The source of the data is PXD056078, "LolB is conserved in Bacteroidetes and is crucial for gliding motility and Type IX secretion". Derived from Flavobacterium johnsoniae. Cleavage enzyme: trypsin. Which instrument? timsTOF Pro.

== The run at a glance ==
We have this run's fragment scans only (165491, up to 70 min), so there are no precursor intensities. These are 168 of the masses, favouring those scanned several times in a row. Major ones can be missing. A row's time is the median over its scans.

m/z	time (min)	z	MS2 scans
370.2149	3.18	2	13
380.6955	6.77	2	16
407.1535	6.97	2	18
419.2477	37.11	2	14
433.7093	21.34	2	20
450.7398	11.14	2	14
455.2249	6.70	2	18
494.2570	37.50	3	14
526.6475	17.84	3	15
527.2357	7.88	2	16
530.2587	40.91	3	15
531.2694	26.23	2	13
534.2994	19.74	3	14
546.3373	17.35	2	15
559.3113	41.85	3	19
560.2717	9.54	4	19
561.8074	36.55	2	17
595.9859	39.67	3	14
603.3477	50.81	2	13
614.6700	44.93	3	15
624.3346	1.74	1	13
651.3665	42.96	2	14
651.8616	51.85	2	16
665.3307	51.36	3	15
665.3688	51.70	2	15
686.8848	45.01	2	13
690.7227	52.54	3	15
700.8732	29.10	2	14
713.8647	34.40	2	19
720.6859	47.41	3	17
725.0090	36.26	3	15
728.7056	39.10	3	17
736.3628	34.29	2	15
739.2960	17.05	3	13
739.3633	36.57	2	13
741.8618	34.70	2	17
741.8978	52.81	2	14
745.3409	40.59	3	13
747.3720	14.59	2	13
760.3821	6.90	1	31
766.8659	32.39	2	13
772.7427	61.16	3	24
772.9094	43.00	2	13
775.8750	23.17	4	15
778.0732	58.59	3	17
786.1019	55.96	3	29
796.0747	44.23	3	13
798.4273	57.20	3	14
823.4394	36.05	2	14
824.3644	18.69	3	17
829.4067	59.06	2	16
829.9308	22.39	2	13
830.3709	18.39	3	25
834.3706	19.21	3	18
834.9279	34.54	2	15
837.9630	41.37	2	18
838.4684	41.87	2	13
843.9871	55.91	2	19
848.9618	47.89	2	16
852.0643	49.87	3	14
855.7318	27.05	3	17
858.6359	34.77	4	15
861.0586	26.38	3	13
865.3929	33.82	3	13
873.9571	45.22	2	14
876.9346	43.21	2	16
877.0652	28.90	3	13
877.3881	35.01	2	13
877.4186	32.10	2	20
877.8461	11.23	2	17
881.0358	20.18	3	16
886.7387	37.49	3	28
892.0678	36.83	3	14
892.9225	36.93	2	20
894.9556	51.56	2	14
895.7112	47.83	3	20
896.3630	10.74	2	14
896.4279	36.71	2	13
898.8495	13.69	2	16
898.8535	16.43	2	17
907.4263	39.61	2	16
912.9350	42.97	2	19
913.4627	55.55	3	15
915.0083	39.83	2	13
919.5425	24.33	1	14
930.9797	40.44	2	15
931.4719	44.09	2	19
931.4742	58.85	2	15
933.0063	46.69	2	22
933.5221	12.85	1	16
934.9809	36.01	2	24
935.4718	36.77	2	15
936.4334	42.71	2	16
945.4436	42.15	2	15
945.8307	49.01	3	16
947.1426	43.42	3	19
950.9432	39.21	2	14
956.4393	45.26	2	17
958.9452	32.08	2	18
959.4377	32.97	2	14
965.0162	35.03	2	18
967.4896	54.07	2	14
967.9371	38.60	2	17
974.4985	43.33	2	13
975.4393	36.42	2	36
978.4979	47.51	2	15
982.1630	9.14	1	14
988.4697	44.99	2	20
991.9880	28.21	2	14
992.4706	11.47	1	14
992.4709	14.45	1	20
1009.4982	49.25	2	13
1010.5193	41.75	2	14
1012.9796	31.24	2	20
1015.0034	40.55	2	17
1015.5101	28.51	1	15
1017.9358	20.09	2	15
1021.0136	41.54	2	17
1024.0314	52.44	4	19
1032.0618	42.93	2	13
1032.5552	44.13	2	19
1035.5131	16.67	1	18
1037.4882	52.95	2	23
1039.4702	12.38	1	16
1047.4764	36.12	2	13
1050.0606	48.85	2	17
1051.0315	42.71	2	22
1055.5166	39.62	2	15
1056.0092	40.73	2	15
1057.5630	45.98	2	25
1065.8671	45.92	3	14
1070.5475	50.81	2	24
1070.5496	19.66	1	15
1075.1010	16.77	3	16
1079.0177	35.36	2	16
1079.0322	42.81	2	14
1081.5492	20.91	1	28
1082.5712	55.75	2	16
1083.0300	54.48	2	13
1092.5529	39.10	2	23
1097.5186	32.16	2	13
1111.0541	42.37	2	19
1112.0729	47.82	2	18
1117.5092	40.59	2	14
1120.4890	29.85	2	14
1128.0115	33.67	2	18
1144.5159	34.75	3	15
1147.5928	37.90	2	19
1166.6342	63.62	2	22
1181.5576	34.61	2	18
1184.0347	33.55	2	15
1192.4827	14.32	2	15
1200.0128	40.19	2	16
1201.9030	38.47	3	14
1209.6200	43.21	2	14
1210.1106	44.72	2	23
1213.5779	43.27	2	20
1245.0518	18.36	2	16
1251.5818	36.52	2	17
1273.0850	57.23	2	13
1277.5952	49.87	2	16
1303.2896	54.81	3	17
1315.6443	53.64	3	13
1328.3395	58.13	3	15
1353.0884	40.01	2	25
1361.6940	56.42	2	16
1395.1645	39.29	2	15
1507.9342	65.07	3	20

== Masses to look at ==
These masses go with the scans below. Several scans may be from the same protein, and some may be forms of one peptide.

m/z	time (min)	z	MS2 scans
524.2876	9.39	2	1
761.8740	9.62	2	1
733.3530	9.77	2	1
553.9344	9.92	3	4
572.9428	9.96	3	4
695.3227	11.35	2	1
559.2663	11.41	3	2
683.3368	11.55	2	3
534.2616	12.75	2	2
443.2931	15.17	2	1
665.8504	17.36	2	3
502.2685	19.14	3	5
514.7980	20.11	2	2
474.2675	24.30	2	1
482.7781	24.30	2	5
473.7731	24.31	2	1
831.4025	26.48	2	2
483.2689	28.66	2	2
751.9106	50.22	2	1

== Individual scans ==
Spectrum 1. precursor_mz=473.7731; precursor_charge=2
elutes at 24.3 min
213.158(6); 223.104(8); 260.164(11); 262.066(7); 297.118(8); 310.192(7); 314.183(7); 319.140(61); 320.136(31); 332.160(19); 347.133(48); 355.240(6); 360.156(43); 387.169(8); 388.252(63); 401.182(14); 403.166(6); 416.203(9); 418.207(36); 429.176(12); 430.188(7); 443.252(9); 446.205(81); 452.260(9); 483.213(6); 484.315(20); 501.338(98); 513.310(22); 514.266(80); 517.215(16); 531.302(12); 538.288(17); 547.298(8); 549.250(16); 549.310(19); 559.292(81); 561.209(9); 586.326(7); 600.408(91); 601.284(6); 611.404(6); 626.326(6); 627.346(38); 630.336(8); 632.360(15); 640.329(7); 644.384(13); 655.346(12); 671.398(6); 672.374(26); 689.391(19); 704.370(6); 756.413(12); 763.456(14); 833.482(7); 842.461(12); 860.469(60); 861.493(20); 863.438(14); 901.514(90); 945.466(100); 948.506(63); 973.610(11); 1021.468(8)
Assignment: NS(-18.01)YVIIQK
Assignment confidence: 0.85
From: Large ribosomal subunit protein uL3 (rplC, A5FMY1)
Labelled peaks: a3 = 319.140 | int. S(-18.01)YV = 332.160 | b3 = 347.133 | y3 = 388.252 | a4 = 418.207 | b4-NH3 = 429.176 | b4 = 446.205 | y4-NH3 = 484.315 | y4 = 501.338 | b5 = 559.292 | y5 = 600.408 | b6-NH3 = 655.346 | b6 = 672.374 | y6 = 763.456

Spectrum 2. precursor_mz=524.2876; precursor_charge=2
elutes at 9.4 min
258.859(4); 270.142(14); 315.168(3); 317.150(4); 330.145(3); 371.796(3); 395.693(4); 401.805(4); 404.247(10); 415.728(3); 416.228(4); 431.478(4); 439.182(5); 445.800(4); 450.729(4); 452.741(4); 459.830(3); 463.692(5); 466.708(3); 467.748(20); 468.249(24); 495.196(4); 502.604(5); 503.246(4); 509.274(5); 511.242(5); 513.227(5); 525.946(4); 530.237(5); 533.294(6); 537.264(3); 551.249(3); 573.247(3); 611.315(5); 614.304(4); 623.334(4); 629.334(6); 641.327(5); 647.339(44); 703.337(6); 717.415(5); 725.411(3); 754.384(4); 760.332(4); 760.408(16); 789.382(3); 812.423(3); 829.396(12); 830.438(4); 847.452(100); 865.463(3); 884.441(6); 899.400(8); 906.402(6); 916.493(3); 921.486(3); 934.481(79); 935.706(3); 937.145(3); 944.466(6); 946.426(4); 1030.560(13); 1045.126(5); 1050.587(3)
Assignment: ISSLNEKEK
Assignment confidence: 0.99
From: L-threonine dehydratase (ilvA, A5FIN1)
Labelled peaks: b3-H2O = 270.142 | y5-H2O^2+ = 315.168 | y3 = 404.247 | y8^2+ = 467.748 | y4 = 533.294 | y5-H2O = 629.334 | y5 = 647.339 | y6 = 760.408 | y7-NH3 = 830.438 | y7 = 847.452 | b8-NH3 = 884.441 | y8 = 934.481

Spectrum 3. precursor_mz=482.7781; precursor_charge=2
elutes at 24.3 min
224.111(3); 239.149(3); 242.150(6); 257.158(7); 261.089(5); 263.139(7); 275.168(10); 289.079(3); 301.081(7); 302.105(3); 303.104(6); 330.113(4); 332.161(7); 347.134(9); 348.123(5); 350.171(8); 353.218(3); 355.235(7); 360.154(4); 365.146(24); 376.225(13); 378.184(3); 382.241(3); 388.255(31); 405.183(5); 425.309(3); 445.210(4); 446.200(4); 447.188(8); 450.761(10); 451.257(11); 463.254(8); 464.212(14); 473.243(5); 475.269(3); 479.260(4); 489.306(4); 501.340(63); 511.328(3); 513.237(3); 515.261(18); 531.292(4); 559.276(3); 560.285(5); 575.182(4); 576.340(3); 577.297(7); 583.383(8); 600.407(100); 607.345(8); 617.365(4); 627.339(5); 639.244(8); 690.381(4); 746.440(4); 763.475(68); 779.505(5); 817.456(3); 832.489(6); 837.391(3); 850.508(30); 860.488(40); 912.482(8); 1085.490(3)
Against scan 1, this peptide measures about 18.01 Da heavier. Recurring here: that scan's y3, y4 and y5. Shifted by that mass: scan 1's b3 to 365.146, b4 to 464.212, b5 to 577.297, b6 to 690.381.
Assignment: NSYVIIQK
Assignment confidence: 0.99
From: Large ribosomal subunit protein uL3 (rplC, A5FMY1)
Labelled peaks: int. IQ = 242.150 | y2-H2O = 257.158 | int. YV = 263.139 | y2 = 275.168 | int. SYV-H2O = 332.161 | b3-H2O = 347.134 | b3-NH3 = 348.123 | int. SYV = 350.171 | int. IIQ = 355.235 | b3 = 365.146 | int. YVI = 376.225 | y6^2+ = 382.241 | y3 = 388.255 | b4-H2O = 446.200 | b4-NH3 = 447.188 | int. SYVI = 463.254 | b4 = 464.212 | int. YVII = 489.306 | y4 = 501.340 | b5 = 577.297 | y5-NH3 = 583.383 | y5 = 600.407 | b6 = 690.381 | y6-NH3 = 746.440 | y6 = 763.475 | y7-H2O = 832.489 | y7 = 850.508

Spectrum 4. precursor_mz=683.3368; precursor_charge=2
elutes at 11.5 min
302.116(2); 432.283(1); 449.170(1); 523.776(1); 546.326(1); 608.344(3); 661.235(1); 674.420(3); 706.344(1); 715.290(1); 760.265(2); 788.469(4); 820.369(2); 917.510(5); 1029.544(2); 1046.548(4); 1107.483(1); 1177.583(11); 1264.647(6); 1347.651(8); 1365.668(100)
Assignment: TSMEENKNTALK
Assignment confidence: 0.99
From: L-threonine dehydratase (ilvA, A5FIN1)
Labelled peaks: b3-H2O = 302.116 | y4 = 432.283 | b4 = 449.170 | y9^2+ = 523.776 | y5 = 546.326 | y6 = 674.420 | y7 = 788.469 | y8 = 917.510 | y9 = 1046.548 | y10 = 1177.583 | precursor = 1365.668

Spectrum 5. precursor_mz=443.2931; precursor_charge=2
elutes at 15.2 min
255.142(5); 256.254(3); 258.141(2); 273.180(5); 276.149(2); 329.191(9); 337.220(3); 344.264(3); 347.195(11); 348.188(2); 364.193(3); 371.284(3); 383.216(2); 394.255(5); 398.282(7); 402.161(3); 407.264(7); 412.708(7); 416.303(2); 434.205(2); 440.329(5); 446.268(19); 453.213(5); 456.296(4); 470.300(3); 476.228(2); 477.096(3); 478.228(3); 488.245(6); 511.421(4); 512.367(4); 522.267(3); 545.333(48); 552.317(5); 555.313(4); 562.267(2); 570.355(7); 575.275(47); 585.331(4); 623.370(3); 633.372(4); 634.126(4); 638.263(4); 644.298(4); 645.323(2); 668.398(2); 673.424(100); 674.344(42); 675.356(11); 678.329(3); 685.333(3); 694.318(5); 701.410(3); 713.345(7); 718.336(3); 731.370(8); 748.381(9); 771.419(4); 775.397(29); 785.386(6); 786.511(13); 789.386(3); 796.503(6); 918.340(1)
Assignment: VLKVVAEK
Assignment confidence: 0.98
From: Large ribosomal subunit protein uL3 (rplC, A5FMY1)
Labelled peaks: y2-H2O = 258.141 | y6^2+ = 337.220 | y3 = 347.195 | int. KVVA = 398.282 | b4 = 440.329 | y4 = 446.268 | y5 = 545.333 | y6 = 673.424 | y7 = 786.511

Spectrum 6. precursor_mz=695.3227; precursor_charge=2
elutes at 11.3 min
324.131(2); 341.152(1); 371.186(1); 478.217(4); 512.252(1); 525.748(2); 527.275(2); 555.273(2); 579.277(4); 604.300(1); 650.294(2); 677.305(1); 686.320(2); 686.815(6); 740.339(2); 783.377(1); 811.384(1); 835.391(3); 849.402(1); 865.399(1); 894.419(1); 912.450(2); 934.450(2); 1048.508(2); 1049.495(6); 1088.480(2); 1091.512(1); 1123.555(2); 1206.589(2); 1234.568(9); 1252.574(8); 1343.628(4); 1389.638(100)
Assignment: HGFGGVGQATHGQH
Assignment confidence: 0.99
From: Large ribosomal subunit protein uL3 (rplC, A5FMY1)
Labelled peaks: y3-NH3 = 324.131 | y3 = 341.152 | y4 = 478.217 | a6 = 527.275 | b6 = 555.273 | y6 = 650.294 | precursor-H2O^2+ = 686.320 | precursor-NH3^2+ = 686.815 | b8 = 740.339 | b9 = 811.384 | y8 = 835.391 | b10-H2O = 894.419 | b10 = 912.450 | y9 = 934.450 | y11 = 1048.508 | b11 = 1049.495 | b13 = 1234.568 | y13 = 1252.574 | precursor = 1389.638

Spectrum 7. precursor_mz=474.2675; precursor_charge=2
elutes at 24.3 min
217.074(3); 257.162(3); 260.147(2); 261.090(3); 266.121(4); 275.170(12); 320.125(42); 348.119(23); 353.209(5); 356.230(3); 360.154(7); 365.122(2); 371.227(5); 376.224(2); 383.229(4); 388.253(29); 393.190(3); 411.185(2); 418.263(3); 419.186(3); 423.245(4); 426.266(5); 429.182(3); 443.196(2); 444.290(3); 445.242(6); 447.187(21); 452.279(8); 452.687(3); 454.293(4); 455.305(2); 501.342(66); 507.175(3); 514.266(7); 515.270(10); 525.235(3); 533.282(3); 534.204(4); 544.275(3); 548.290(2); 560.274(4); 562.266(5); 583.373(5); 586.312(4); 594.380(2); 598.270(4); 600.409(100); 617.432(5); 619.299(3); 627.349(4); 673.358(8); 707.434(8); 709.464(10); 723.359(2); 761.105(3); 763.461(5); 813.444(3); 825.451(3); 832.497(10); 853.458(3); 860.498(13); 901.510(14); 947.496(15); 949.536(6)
Against scan 3, this peptide measures about 17.02 Da lighter. The peaks in common include scan 3's y2, y3, y4, y5 and y6. Moved by the same mass: that scan's b3 to 348.119, b4 to 447.187, b5 to 560.274, b6 to 673.358.
Assignment: N(-17.03)SYVIIQK
Assignment confidence: 0.65
From: Large ribosomal subunit protein uL3 (rplC, A5FMY1), if the peptide is right
Labelled peaks: y2-H2O = 257.162 | y2 = 275.170 | a3 = 320.125 | b3 = 348.119 | y3-NH3 = 371.227 | int. YVI = 376.224 | y3 = 388.253 | b4-H2O = 429.182 | b4 = 447.187 | y4 = 501.342 | b5 = 560.274 | y5-NH3 = 583.373 | y5 = 600.409 | b6 = 673.358 | y6 = 763.461 | y7-H2O = 832.497

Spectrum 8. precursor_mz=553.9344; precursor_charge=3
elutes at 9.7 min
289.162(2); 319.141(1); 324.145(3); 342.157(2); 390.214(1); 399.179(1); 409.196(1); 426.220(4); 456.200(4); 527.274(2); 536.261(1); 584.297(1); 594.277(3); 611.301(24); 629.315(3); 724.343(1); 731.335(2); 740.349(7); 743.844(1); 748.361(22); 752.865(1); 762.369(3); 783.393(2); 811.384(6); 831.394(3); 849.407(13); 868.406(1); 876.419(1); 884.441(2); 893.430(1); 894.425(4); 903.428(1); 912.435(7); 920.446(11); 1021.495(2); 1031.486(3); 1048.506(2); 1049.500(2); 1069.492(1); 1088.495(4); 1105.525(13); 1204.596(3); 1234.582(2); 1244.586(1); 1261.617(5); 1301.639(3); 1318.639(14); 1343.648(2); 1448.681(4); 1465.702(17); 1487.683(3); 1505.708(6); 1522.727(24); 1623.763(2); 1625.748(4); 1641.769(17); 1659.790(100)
Compared with scan 6, this peptide measures about 270.15 Da heavier. Shared peaks include scan 6's b8, b9, b10, b11 and b13. Shifted by that mass: that scan's y3 to 611.301 (y5 here), y4 to 748.361 (y6 here), y6 to 920.446 (y8 here), y8 to 1105.525 (y10 here), y9 to 1204.596 (y11 here).
Assignment: HGFGGVGQATHGQHNR
Assignment confidence: 0.99
From: Large ribosomal subunit protein uL3 (rplC, A5FMY1)
Labelled peaks: y2 = 289.162 | int. GFGG = 319.141 | b3-H2O = 324.145 | b3 = 342.157 | b4 = 399.179 | y3-NH3 = 409.196 | y3 = 426.220 | b5 = 456.200 | b7-H2O = 594.277 | y5 = 611.301 | y6-NH3 = 731.335 | b8 = 740.349 | y6 = 748.361 | y15-H2O^2+ = 752.865 | a9 = 783.393 | b9 = 811.384 | y7-H2O = 831.394 | y7 = 849.407 | a10 = 884.441 | b10-H2O = 894.425 | y8-NH3 = 903.428 | b10 = 912.435 | y8 = 920.446 | a11 = 1021.495 | b11-H2O = 1031.486 | y9 = 1048.506 | b11 = 1049.500 | b12-H2O = 1088.495 | y10 = 1105.525 | y11 = 1204.596 | b13 = 1234.582 | y12-NH3 = 1244.586 | y12 = 1261.617 | y13 = 1318.639 | y14-NH3 = 1448.681 | y14 = 1465.702 | y15-NH3 = 1505.708 | y15 = 1522.727 | precursor = 1659.790

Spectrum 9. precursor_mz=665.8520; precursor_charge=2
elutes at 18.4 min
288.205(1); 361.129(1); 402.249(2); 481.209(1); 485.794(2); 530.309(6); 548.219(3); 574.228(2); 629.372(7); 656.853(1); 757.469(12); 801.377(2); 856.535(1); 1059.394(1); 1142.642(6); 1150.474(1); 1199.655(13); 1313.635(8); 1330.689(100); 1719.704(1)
Assignment: MGGDNVKVQNLR
Assignment confidence: 0.99
From: Large ribosomal subunit protein uL3 (rplC, A5FMY1)
Labelled peaks: y2 = 288.205 | y3 = 402.249 | y8^2+ = 485.794 | y4 = 530.309 | b6 = 574.228 | y5 = 629.372 | precursor-H2O^2+ = 656.853 | y6 = 757.469 | b8 = 801.377 | y7 = 856.535 | y10 = 1142.642 | y11 = 1199.655 | precursor = 1330.689

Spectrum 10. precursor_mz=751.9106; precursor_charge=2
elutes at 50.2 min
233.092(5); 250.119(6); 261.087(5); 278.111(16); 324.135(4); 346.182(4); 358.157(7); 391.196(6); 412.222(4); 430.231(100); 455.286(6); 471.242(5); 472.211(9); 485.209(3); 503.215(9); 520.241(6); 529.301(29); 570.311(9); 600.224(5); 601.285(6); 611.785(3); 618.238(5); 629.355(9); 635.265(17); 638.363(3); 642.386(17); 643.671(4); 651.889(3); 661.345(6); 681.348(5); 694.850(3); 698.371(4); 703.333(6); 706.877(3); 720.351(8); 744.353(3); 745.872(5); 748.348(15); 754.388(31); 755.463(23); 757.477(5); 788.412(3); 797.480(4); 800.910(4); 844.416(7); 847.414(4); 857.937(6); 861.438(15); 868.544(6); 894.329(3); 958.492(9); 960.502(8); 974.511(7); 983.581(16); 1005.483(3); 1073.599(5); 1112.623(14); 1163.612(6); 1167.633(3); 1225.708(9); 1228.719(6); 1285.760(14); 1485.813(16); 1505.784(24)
Assignment: YNLEDIILVPEGK
Assignment confidence: 0.99
From: L-threonine dehydratase (ilvA, A5FIN1)
Labelled peaks: a2 = 250.119 | b2-NH3 = 261.087 | b2 = 278.111 | b3 = 391.196 | y4-H2O = 412.222 | y4 = 430.231 | int. DIIL = 455.286 | b4-NH3 = 503.215 | b4 = 520.241 | y5 = 529.301 | b5-NH3 = 618.238 | b5 = 635.265 | y6 = 642.386 | b6 = 748.348 | y7 = 755.463 | b7-NH3 = 844.416 | b7 = 861.438 | y8 = 868.544 | b8 = 974.511 | y9 = 983.581 | b9 = 1073.599 | y10 = 1112.623 | y11 = 1225.708

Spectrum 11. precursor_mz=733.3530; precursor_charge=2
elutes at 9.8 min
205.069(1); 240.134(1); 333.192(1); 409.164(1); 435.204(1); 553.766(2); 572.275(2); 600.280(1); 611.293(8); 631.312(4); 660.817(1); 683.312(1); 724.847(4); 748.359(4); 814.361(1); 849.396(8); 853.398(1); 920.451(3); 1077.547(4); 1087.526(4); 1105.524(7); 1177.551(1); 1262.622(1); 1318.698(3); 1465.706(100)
Compared with scan 8, the neutral mass is about 194.09 Da lighter. Recurring here: that scan's y5, y6, y7, y8 and y10.
Assignment: FGGVGQATHGQHNR
Assignment confidence: 0.99
From: Large ribosomal subunit protein uL3 (rplC, A5FMY1)
Labelled peaks: b7-NH3 = 600.280 | y5 = 611.293 | y12^2+ = 631.312 | precursor-NH3^2+ = 724.847 | y6 = 748.359 | y7 = 849.396 | y8 = 920.451 | y10-H2O = 1087.526 | y10 = 1105.524 | b12 = 1177.551 | precursor = 1465.706

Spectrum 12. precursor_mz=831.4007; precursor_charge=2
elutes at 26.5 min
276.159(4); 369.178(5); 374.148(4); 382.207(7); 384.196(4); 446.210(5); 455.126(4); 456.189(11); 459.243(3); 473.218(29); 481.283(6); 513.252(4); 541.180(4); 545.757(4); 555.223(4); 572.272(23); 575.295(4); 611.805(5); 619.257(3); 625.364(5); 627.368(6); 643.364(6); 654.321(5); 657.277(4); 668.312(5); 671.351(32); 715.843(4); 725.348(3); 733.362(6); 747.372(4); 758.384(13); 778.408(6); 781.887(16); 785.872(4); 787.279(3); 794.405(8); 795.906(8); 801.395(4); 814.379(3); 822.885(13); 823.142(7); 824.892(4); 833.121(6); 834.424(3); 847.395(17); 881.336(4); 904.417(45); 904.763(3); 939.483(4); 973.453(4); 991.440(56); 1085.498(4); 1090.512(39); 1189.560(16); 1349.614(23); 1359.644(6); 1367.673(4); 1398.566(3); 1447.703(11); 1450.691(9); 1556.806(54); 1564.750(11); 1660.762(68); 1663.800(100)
Assignment: NVVC(+57.02)VVSGSNNDIER
Assignment confidence: 0.90
From: L-threonine dehydratase (ilvA, A5FIN1)
Labelled peaks: b4-NH3 = 456.189 | b4 = 473.218 | y10^2+ = 545.757 | b6-NH3 = 654.321 | b6 = 671.351 | y13-H2O^2+ = 715.843 | b7 = 758.384 | precursor-NH3^2+ = 822.885 | y7 = 847.395 | y8 = 904.417 | y9 = 991.440 | y10 = 1090.512 | y11 = 1189.560 | y12 = 1349.614

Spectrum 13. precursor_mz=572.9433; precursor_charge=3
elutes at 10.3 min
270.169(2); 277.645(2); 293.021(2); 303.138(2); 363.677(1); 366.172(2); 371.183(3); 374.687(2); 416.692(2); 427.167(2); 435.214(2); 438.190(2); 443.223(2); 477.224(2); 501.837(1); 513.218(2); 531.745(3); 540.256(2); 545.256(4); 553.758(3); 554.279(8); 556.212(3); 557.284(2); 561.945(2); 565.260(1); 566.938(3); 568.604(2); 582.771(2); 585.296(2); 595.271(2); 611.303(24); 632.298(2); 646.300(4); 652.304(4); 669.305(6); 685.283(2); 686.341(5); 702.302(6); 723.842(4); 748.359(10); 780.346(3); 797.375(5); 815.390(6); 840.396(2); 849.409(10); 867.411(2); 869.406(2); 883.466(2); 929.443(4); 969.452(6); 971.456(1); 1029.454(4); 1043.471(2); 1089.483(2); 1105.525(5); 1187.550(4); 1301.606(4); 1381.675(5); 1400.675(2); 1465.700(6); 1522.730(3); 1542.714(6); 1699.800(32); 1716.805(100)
Relative to scan 8, the neutral mass is about 57.03 Da heavier. The peaks in common include that scan's y5, y6, y7, y10, y14 and y15. Shifted by that mass: scan 8's b5 to 513.218, b8 to 797.375, b10 to 969.452.
Assignment: H(+57.02)GFGGVGQATHGQHNR
Assignment confidence: 0.60
Other candidates: (+57.02)-HGFGGVGQATHGQHNR (0.30)
These differ only in where the modification sits.
From: Large ribosomal subunit protein uL3 (rplC, A5FMY1)
Labelled peaks, taking the likeliest candidate: y4^2+ = 277.645 | y6-NH3^2+ = 366.172 | a3 = 371.183 | y6^2+ = 374.687 | y7-NH3^2+ = 416.692 | b4-H2O = 438.190 | b5 = 513.218 | b11-NH3^2+ = 545.256 | b11^2+ = 553.758 | y4 = 554.279 | precursor-H2O^3+ = 566.938 | y5 = 611.303 | b13^2+ = 646.300 | b7 = 669.305 | y6 = 748.359 | b8-NH3 = 780.346 | b8 = 797.375 | y7 = 849.409 | b10 = 969.452 | b11-NH3 = 1089.483 | y10 = 1105.525 | y11-NH3 = 1187.550 | y13-NH3 = 1301.606 | y14 = 1465.700 | y15 = 1522.730 | b15 = 1542.714 | precursor = 1716.805

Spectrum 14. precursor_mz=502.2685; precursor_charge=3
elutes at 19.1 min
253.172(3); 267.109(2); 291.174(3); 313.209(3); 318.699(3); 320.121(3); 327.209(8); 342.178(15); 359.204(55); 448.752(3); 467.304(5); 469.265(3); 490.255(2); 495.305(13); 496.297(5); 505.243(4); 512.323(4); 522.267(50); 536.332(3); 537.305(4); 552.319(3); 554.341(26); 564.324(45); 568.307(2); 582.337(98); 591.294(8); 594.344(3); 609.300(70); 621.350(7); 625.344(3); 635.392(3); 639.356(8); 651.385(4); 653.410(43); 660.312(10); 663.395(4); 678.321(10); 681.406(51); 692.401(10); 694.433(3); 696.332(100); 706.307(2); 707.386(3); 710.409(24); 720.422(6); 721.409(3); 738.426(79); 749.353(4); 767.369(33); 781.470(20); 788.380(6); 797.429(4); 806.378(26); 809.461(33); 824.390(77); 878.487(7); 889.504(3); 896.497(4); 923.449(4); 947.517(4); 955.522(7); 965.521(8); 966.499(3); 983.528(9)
Assignment: LRAPGSVGASSYPSR
Assignment confidence: 0.99
From: Large ribosomal subunit protein uL3 (rplC, A5FMY1)
Labelled peaks: y3-NH3 = 342.178 | y3 = 359.204 | b10^2+ = 448.752 | b5 = 495.305 | y4-NH3 = 505.243 | y4 = 522.267 | a6 = 554.341 | b6-H2O = 564.324 | b6 = 582.337 | y5-H2O = 591.294 | y5 = 609.300 | a7 = 653.410 | b7-H2O = 663.395 | y6-H2O = 678.321 | b7 = 681.406 | y6 = 696.332 | b8-H2O = 720.422 | b8 = 738.426 | y7-H2O = 749.353 | y7 = 767.369 | a9 = 781.470 | y8-H2O = 806.378 | b9 = 809.461 | y8 = 824.390 | b10-H2O = 878.487 | b10 = 896.497 | b11-H2O = 965.521 | b11-NH3 = 966.499 | b11 = 983.528

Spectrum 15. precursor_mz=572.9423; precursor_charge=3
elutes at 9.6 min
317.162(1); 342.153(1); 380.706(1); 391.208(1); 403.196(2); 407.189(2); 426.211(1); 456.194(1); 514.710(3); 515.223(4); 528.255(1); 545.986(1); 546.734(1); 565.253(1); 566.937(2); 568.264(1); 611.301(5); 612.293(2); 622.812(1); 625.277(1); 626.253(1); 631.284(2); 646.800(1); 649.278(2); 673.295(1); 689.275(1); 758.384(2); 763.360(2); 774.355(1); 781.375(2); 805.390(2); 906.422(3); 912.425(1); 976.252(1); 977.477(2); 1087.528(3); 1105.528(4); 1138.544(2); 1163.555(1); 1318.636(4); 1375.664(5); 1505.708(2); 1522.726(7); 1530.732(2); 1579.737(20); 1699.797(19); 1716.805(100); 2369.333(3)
Against scan 8, this peptide measures about 57.02 Da heavier. Recurring here: scan 8's b3, b5, b10 and y5. Shifted by that mass: scan 8's y6 to 805.390, y7 to 906.422, y8 to 977.477, y9 to 1105.528, y12 to 1318.636.
Assignment: HGFGGVGQATH(+57.02)GQHNR
Assignment confidence: 0.65
Other candidates: HGFGGVGQATHGQH(+57.02)NR (0.10)
These differ only in where the modification sits.
From: Large ribosomal subunit protein uL3 (rplC, A5FMY1), if the peptide is right
Labelled peaks, taking the likeliest candidate: b3 = 342.153 | y6^2+ = 403.196 | b5 = 456.194 | precursor-H2O^3+ = 566.937 | y5 = 611.301 | b7 = 612.293 | y15-H2O^2+ = 781.375 | y6 = 805.390 | y7 = 906.422 | b10 = 912.425 | y8 = 977.477 | y9-H2O = 1087.528 | y9 = 1105.528 | b12 = 1163.555 | y12 = 1318.636 | y13 = 1375.664 | y14-NH3 = 1505.708 | y14 = 1522.726 | y15 = 1579.737 | precursor = 1716.805

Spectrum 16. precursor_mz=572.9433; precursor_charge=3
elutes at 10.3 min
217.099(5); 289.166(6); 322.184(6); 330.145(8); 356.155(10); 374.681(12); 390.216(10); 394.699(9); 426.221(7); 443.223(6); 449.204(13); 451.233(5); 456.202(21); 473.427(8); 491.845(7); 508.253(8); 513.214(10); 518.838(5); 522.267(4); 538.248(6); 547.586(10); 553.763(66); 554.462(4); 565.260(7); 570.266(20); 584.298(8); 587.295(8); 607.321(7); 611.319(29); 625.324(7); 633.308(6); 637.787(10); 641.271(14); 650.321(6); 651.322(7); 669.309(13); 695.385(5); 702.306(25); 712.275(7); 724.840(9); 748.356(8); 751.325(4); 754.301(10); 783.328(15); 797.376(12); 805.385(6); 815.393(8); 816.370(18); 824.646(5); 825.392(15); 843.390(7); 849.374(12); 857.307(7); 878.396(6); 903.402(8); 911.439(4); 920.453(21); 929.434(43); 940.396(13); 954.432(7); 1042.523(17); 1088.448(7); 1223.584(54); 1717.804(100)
Compared with scan 8, the neutral mass is about 57.03 Da heavier. The peaks in common include scan 8's y2, y3, y6 and y8. Moved by the same mass: scan 8's b4 to 456.202, b5 to 513.214, b8 to 797.376.
Assignment: H(+57.02)GFGGVGQATHGQHNR
Assignment confidence: 0.55
Other candidates: (+57.02)-HGFGGVGQATHGQHNR (0.15)
These differ only in where the modification sits.
From: Large ribosomal subunit protein uL3 (rplC, A5FMY1), if the peptide is right
Labelled peaks, taking the likeliest candidate: y2 = 289.166 | y6^2+ = 374.681 | y3 = 426.221 | b4 = 456.202 | b5 = 513.214 | b11^2+ = 553.763 | b13-NH3^2+ = 637.787 | b7 = 669.309 | y14-NH3^2+ = 724.840 | y6 = 748.356 | b8 = 797.376 | y8-NH3 = 903.402 | y8 = 920.453

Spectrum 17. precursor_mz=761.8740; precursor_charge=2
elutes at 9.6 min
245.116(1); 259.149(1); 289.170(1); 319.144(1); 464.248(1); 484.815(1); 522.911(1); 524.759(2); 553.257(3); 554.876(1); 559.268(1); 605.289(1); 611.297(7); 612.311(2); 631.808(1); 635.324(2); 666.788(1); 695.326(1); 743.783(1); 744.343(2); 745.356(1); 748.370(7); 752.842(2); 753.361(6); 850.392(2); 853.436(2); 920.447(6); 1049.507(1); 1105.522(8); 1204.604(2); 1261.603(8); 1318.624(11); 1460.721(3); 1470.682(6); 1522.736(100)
Relative to scan 11, the neutral mass is about 57.04 Da heavier. Shared peaks include scan 11's y5, y6, y8 and y10.
Assignment: GFGGVGQATHGQHNR
Assignment confidence: 0.99
From: Large ribosomal subunit protein uL3 (rplC, A5FMY1)
Labelled peaks: b4 = 319.144 | y9^2+ = 524.759 | y10^2+ = 553.257 | y5 = 611.297 | y6 = 748.370 | precursor-NH3^2+ = 753.361 | y8 = 920.447 | y10 = 1105.522 | y11 = 1204.604 | y12 = 1261.603 | y13 = 1318.624 | precursor = 1522.736

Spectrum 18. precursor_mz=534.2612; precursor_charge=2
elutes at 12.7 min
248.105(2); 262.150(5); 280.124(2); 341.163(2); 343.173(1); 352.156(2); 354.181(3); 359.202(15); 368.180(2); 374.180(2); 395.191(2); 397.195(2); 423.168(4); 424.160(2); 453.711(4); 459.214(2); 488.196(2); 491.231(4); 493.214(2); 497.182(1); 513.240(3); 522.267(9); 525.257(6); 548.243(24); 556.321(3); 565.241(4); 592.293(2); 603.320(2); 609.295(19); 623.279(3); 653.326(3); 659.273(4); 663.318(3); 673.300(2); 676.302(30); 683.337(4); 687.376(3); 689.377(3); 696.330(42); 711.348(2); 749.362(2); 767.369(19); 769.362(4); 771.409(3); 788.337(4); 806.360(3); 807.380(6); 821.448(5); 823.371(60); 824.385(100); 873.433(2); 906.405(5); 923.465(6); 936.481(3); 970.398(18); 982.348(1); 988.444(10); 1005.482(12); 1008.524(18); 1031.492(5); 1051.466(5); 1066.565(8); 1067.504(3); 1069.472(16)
Relative to scan 14, this peptide measures about 437.28 Da lighter. Recurring here: scan 14's y3, y4, y5, y6, y7 and y8. Moved by the same mass: that scan's b10 to 459.214 (b6 here).
Assignment: GSVGASSYPSR
Assignment confidence: 0.99
From: Large ribosomal subunit protein uL3 (rplC, A5FMY1)
Labelled peaks: y2 = 262.150 | b5-H2O = 354.181 | y3 = 359.202 | y9-NH3^2+ = 453.711 | b6 = 459.214 | y4 = 522.267 | precursor-H2O^2+ = 525.257 | y5 = 609.295 | y6 = 696.330 | y7-H2O = 749.362 | y7 = 767.369 | b9 = 806.360 | y8 = 824.385 | y9 = 923.465 | precursor = 1067.504

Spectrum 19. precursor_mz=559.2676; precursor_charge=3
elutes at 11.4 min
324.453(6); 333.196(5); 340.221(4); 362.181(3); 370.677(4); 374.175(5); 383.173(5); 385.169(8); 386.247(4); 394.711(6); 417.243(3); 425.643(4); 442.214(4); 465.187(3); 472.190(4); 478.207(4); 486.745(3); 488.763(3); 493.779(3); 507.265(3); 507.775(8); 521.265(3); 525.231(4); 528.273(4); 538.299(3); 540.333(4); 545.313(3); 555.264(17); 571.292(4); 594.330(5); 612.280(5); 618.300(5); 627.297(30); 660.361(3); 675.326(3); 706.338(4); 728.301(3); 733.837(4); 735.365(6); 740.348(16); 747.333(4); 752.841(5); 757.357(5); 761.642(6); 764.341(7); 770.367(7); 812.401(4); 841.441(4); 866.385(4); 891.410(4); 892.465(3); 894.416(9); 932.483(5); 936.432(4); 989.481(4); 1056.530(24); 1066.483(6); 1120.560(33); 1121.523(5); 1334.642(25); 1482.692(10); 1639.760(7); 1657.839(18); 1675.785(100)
Assignment: HGFGGVGQATHGQH(+15.99)NR
Assignment confidence: 0.40
From: Large ribosomal subunit protein uL3 (rplC, A5FMY1), if the peptide is right
Labelled peaks: b8^2+ = 370.677 | y6-NH3^2+ = 374.175 | y3 = 442.214 | b6 = 555.264 | b7 = 612.280 | y5 = 627.297 | b8 = 740.348 | y6-NH3 = 747.333 | y6 = 764.341 | b10-H2O = 894.416 | y8 = 936.432 | y10 = 1121.523 | y13 = 1334.642 | precursor = 1675.785

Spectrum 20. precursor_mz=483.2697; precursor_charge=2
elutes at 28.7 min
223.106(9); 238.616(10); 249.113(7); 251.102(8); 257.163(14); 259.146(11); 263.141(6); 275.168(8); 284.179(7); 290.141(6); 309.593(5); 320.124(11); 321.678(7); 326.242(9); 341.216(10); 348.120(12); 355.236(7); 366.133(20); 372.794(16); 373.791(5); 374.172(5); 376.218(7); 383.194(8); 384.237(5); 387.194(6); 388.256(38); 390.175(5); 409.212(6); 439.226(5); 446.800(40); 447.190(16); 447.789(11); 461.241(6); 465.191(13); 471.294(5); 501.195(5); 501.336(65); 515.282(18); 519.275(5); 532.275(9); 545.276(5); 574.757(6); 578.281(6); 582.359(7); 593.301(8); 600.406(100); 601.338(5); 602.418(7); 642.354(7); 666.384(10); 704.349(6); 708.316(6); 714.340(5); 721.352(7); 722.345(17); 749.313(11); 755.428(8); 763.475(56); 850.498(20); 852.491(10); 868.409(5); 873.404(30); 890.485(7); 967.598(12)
Against scan 3, the neutral mass is about 0.98 Da heavier. Recurring here: that scan's y2, y3, y4, y5, y6 and y7. Shifted by that mass: scan 3's b3 to 366.133, b4 to 465.191, b5 to 578.281.
Assignment: N(+0.98)SYVIIQK
Assignment confidence: 0.99
From: Large ribosomal subunit protein uL3 (rplC, A5FMY1)
Labelled peaks: int. SY-CO = 223.106 | int. SY = 251.102 | y2 = 275.168 | int. VII = 326.242 | b3-H2O = 348.120 | b3 = 366.133 | y3 = 388.256 | b4-H2O = 447.190 | b4 = 465.191 | y4 = 501.336 | b5 = 578.281 | y5 = 600.406 | y6 = 763.475 | y7 = 850.498

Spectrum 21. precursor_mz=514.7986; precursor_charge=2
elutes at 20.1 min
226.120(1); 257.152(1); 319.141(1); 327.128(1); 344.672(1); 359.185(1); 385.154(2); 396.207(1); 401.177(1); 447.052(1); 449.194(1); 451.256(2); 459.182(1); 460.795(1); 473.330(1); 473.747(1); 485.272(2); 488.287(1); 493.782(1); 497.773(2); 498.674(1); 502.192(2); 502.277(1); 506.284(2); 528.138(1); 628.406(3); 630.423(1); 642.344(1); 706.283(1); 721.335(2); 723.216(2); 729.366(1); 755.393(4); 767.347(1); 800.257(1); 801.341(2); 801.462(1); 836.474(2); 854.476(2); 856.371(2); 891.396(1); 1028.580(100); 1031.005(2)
Assignment: REDLQIVR
Assignment confidence: 0.85
From: L-threonine dehydratase (ilvA, A5FIN1)
Labelled peaks: b3 = 401.177 | precursor-NH3^2+ = 506.284 | y5 = 628.406 | b6 = 755.393 | b7-H2O = 836.474 | b7 = 854.476 | precursor = 1028.580

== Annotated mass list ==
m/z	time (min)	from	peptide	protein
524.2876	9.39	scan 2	ISSLNEKEK	ilvA
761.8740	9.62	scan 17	GFGGVGQATHGQHNR	rplC
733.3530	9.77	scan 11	FGGVGQATHGQHNR	rplC
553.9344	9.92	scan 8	HGFGGVGQATHGQHNR	rplC
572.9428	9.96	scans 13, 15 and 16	HGFGGVGQATH(+57.02)GQHNR (uncertain)	rplC, if the peptide is right
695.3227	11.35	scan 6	HGFGGVGQATHGQH	rplC
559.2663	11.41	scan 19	HGFGGVGQATHGQH(+15.99)NR (only a guess)	rplC, if the peptide is right
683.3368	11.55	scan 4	TSMEENKNTALK	ilvA
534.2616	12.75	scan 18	GSVGASSYPSR	rplC
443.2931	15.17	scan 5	VLKVVAEK	rplC
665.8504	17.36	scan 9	MGGDNVKVQNLR	rplC
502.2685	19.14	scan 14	LRAPGSVGASSYPSR	rplC
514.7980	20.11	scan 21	REDLQIVR	ilvA
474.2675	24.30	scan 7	N(-17.03)SYVIIQK (uncertain)	rplC, if the peptide is right
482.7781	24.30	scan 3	NSYVIIQK	rplC
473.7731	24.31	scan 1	NS(-18.01)YVIIQK	rplC
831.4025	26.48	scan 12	NVVC(+57.02)VVSGSNNDIER	ilvA
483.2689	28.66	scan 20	N(+0.98)SYVIIQK	rplC
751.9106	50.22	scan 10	YNLEDIILVPEGK	ilvA

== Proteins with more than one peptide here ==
- Scans 1, 3, 5, 6, 8, 9, 11, 13, 14, 17, 18 and 20: 9 peptides of Large ribosomal subunit protein uL3 (rplC, A5FMY1). These scans cover residues 124-154, 165-184 and 198-205 of its 205 residues. Scans 7, 15, 16 and 19 may belong here too.
- Scans 2, 4, 10, 12 and 21: 5 peptides of L-threonine dehydratase (ilvA, A5FIN1). These scans cover residues 41-48, 59-67, 215-226, 250-262 and 300-314 of its 414 residues.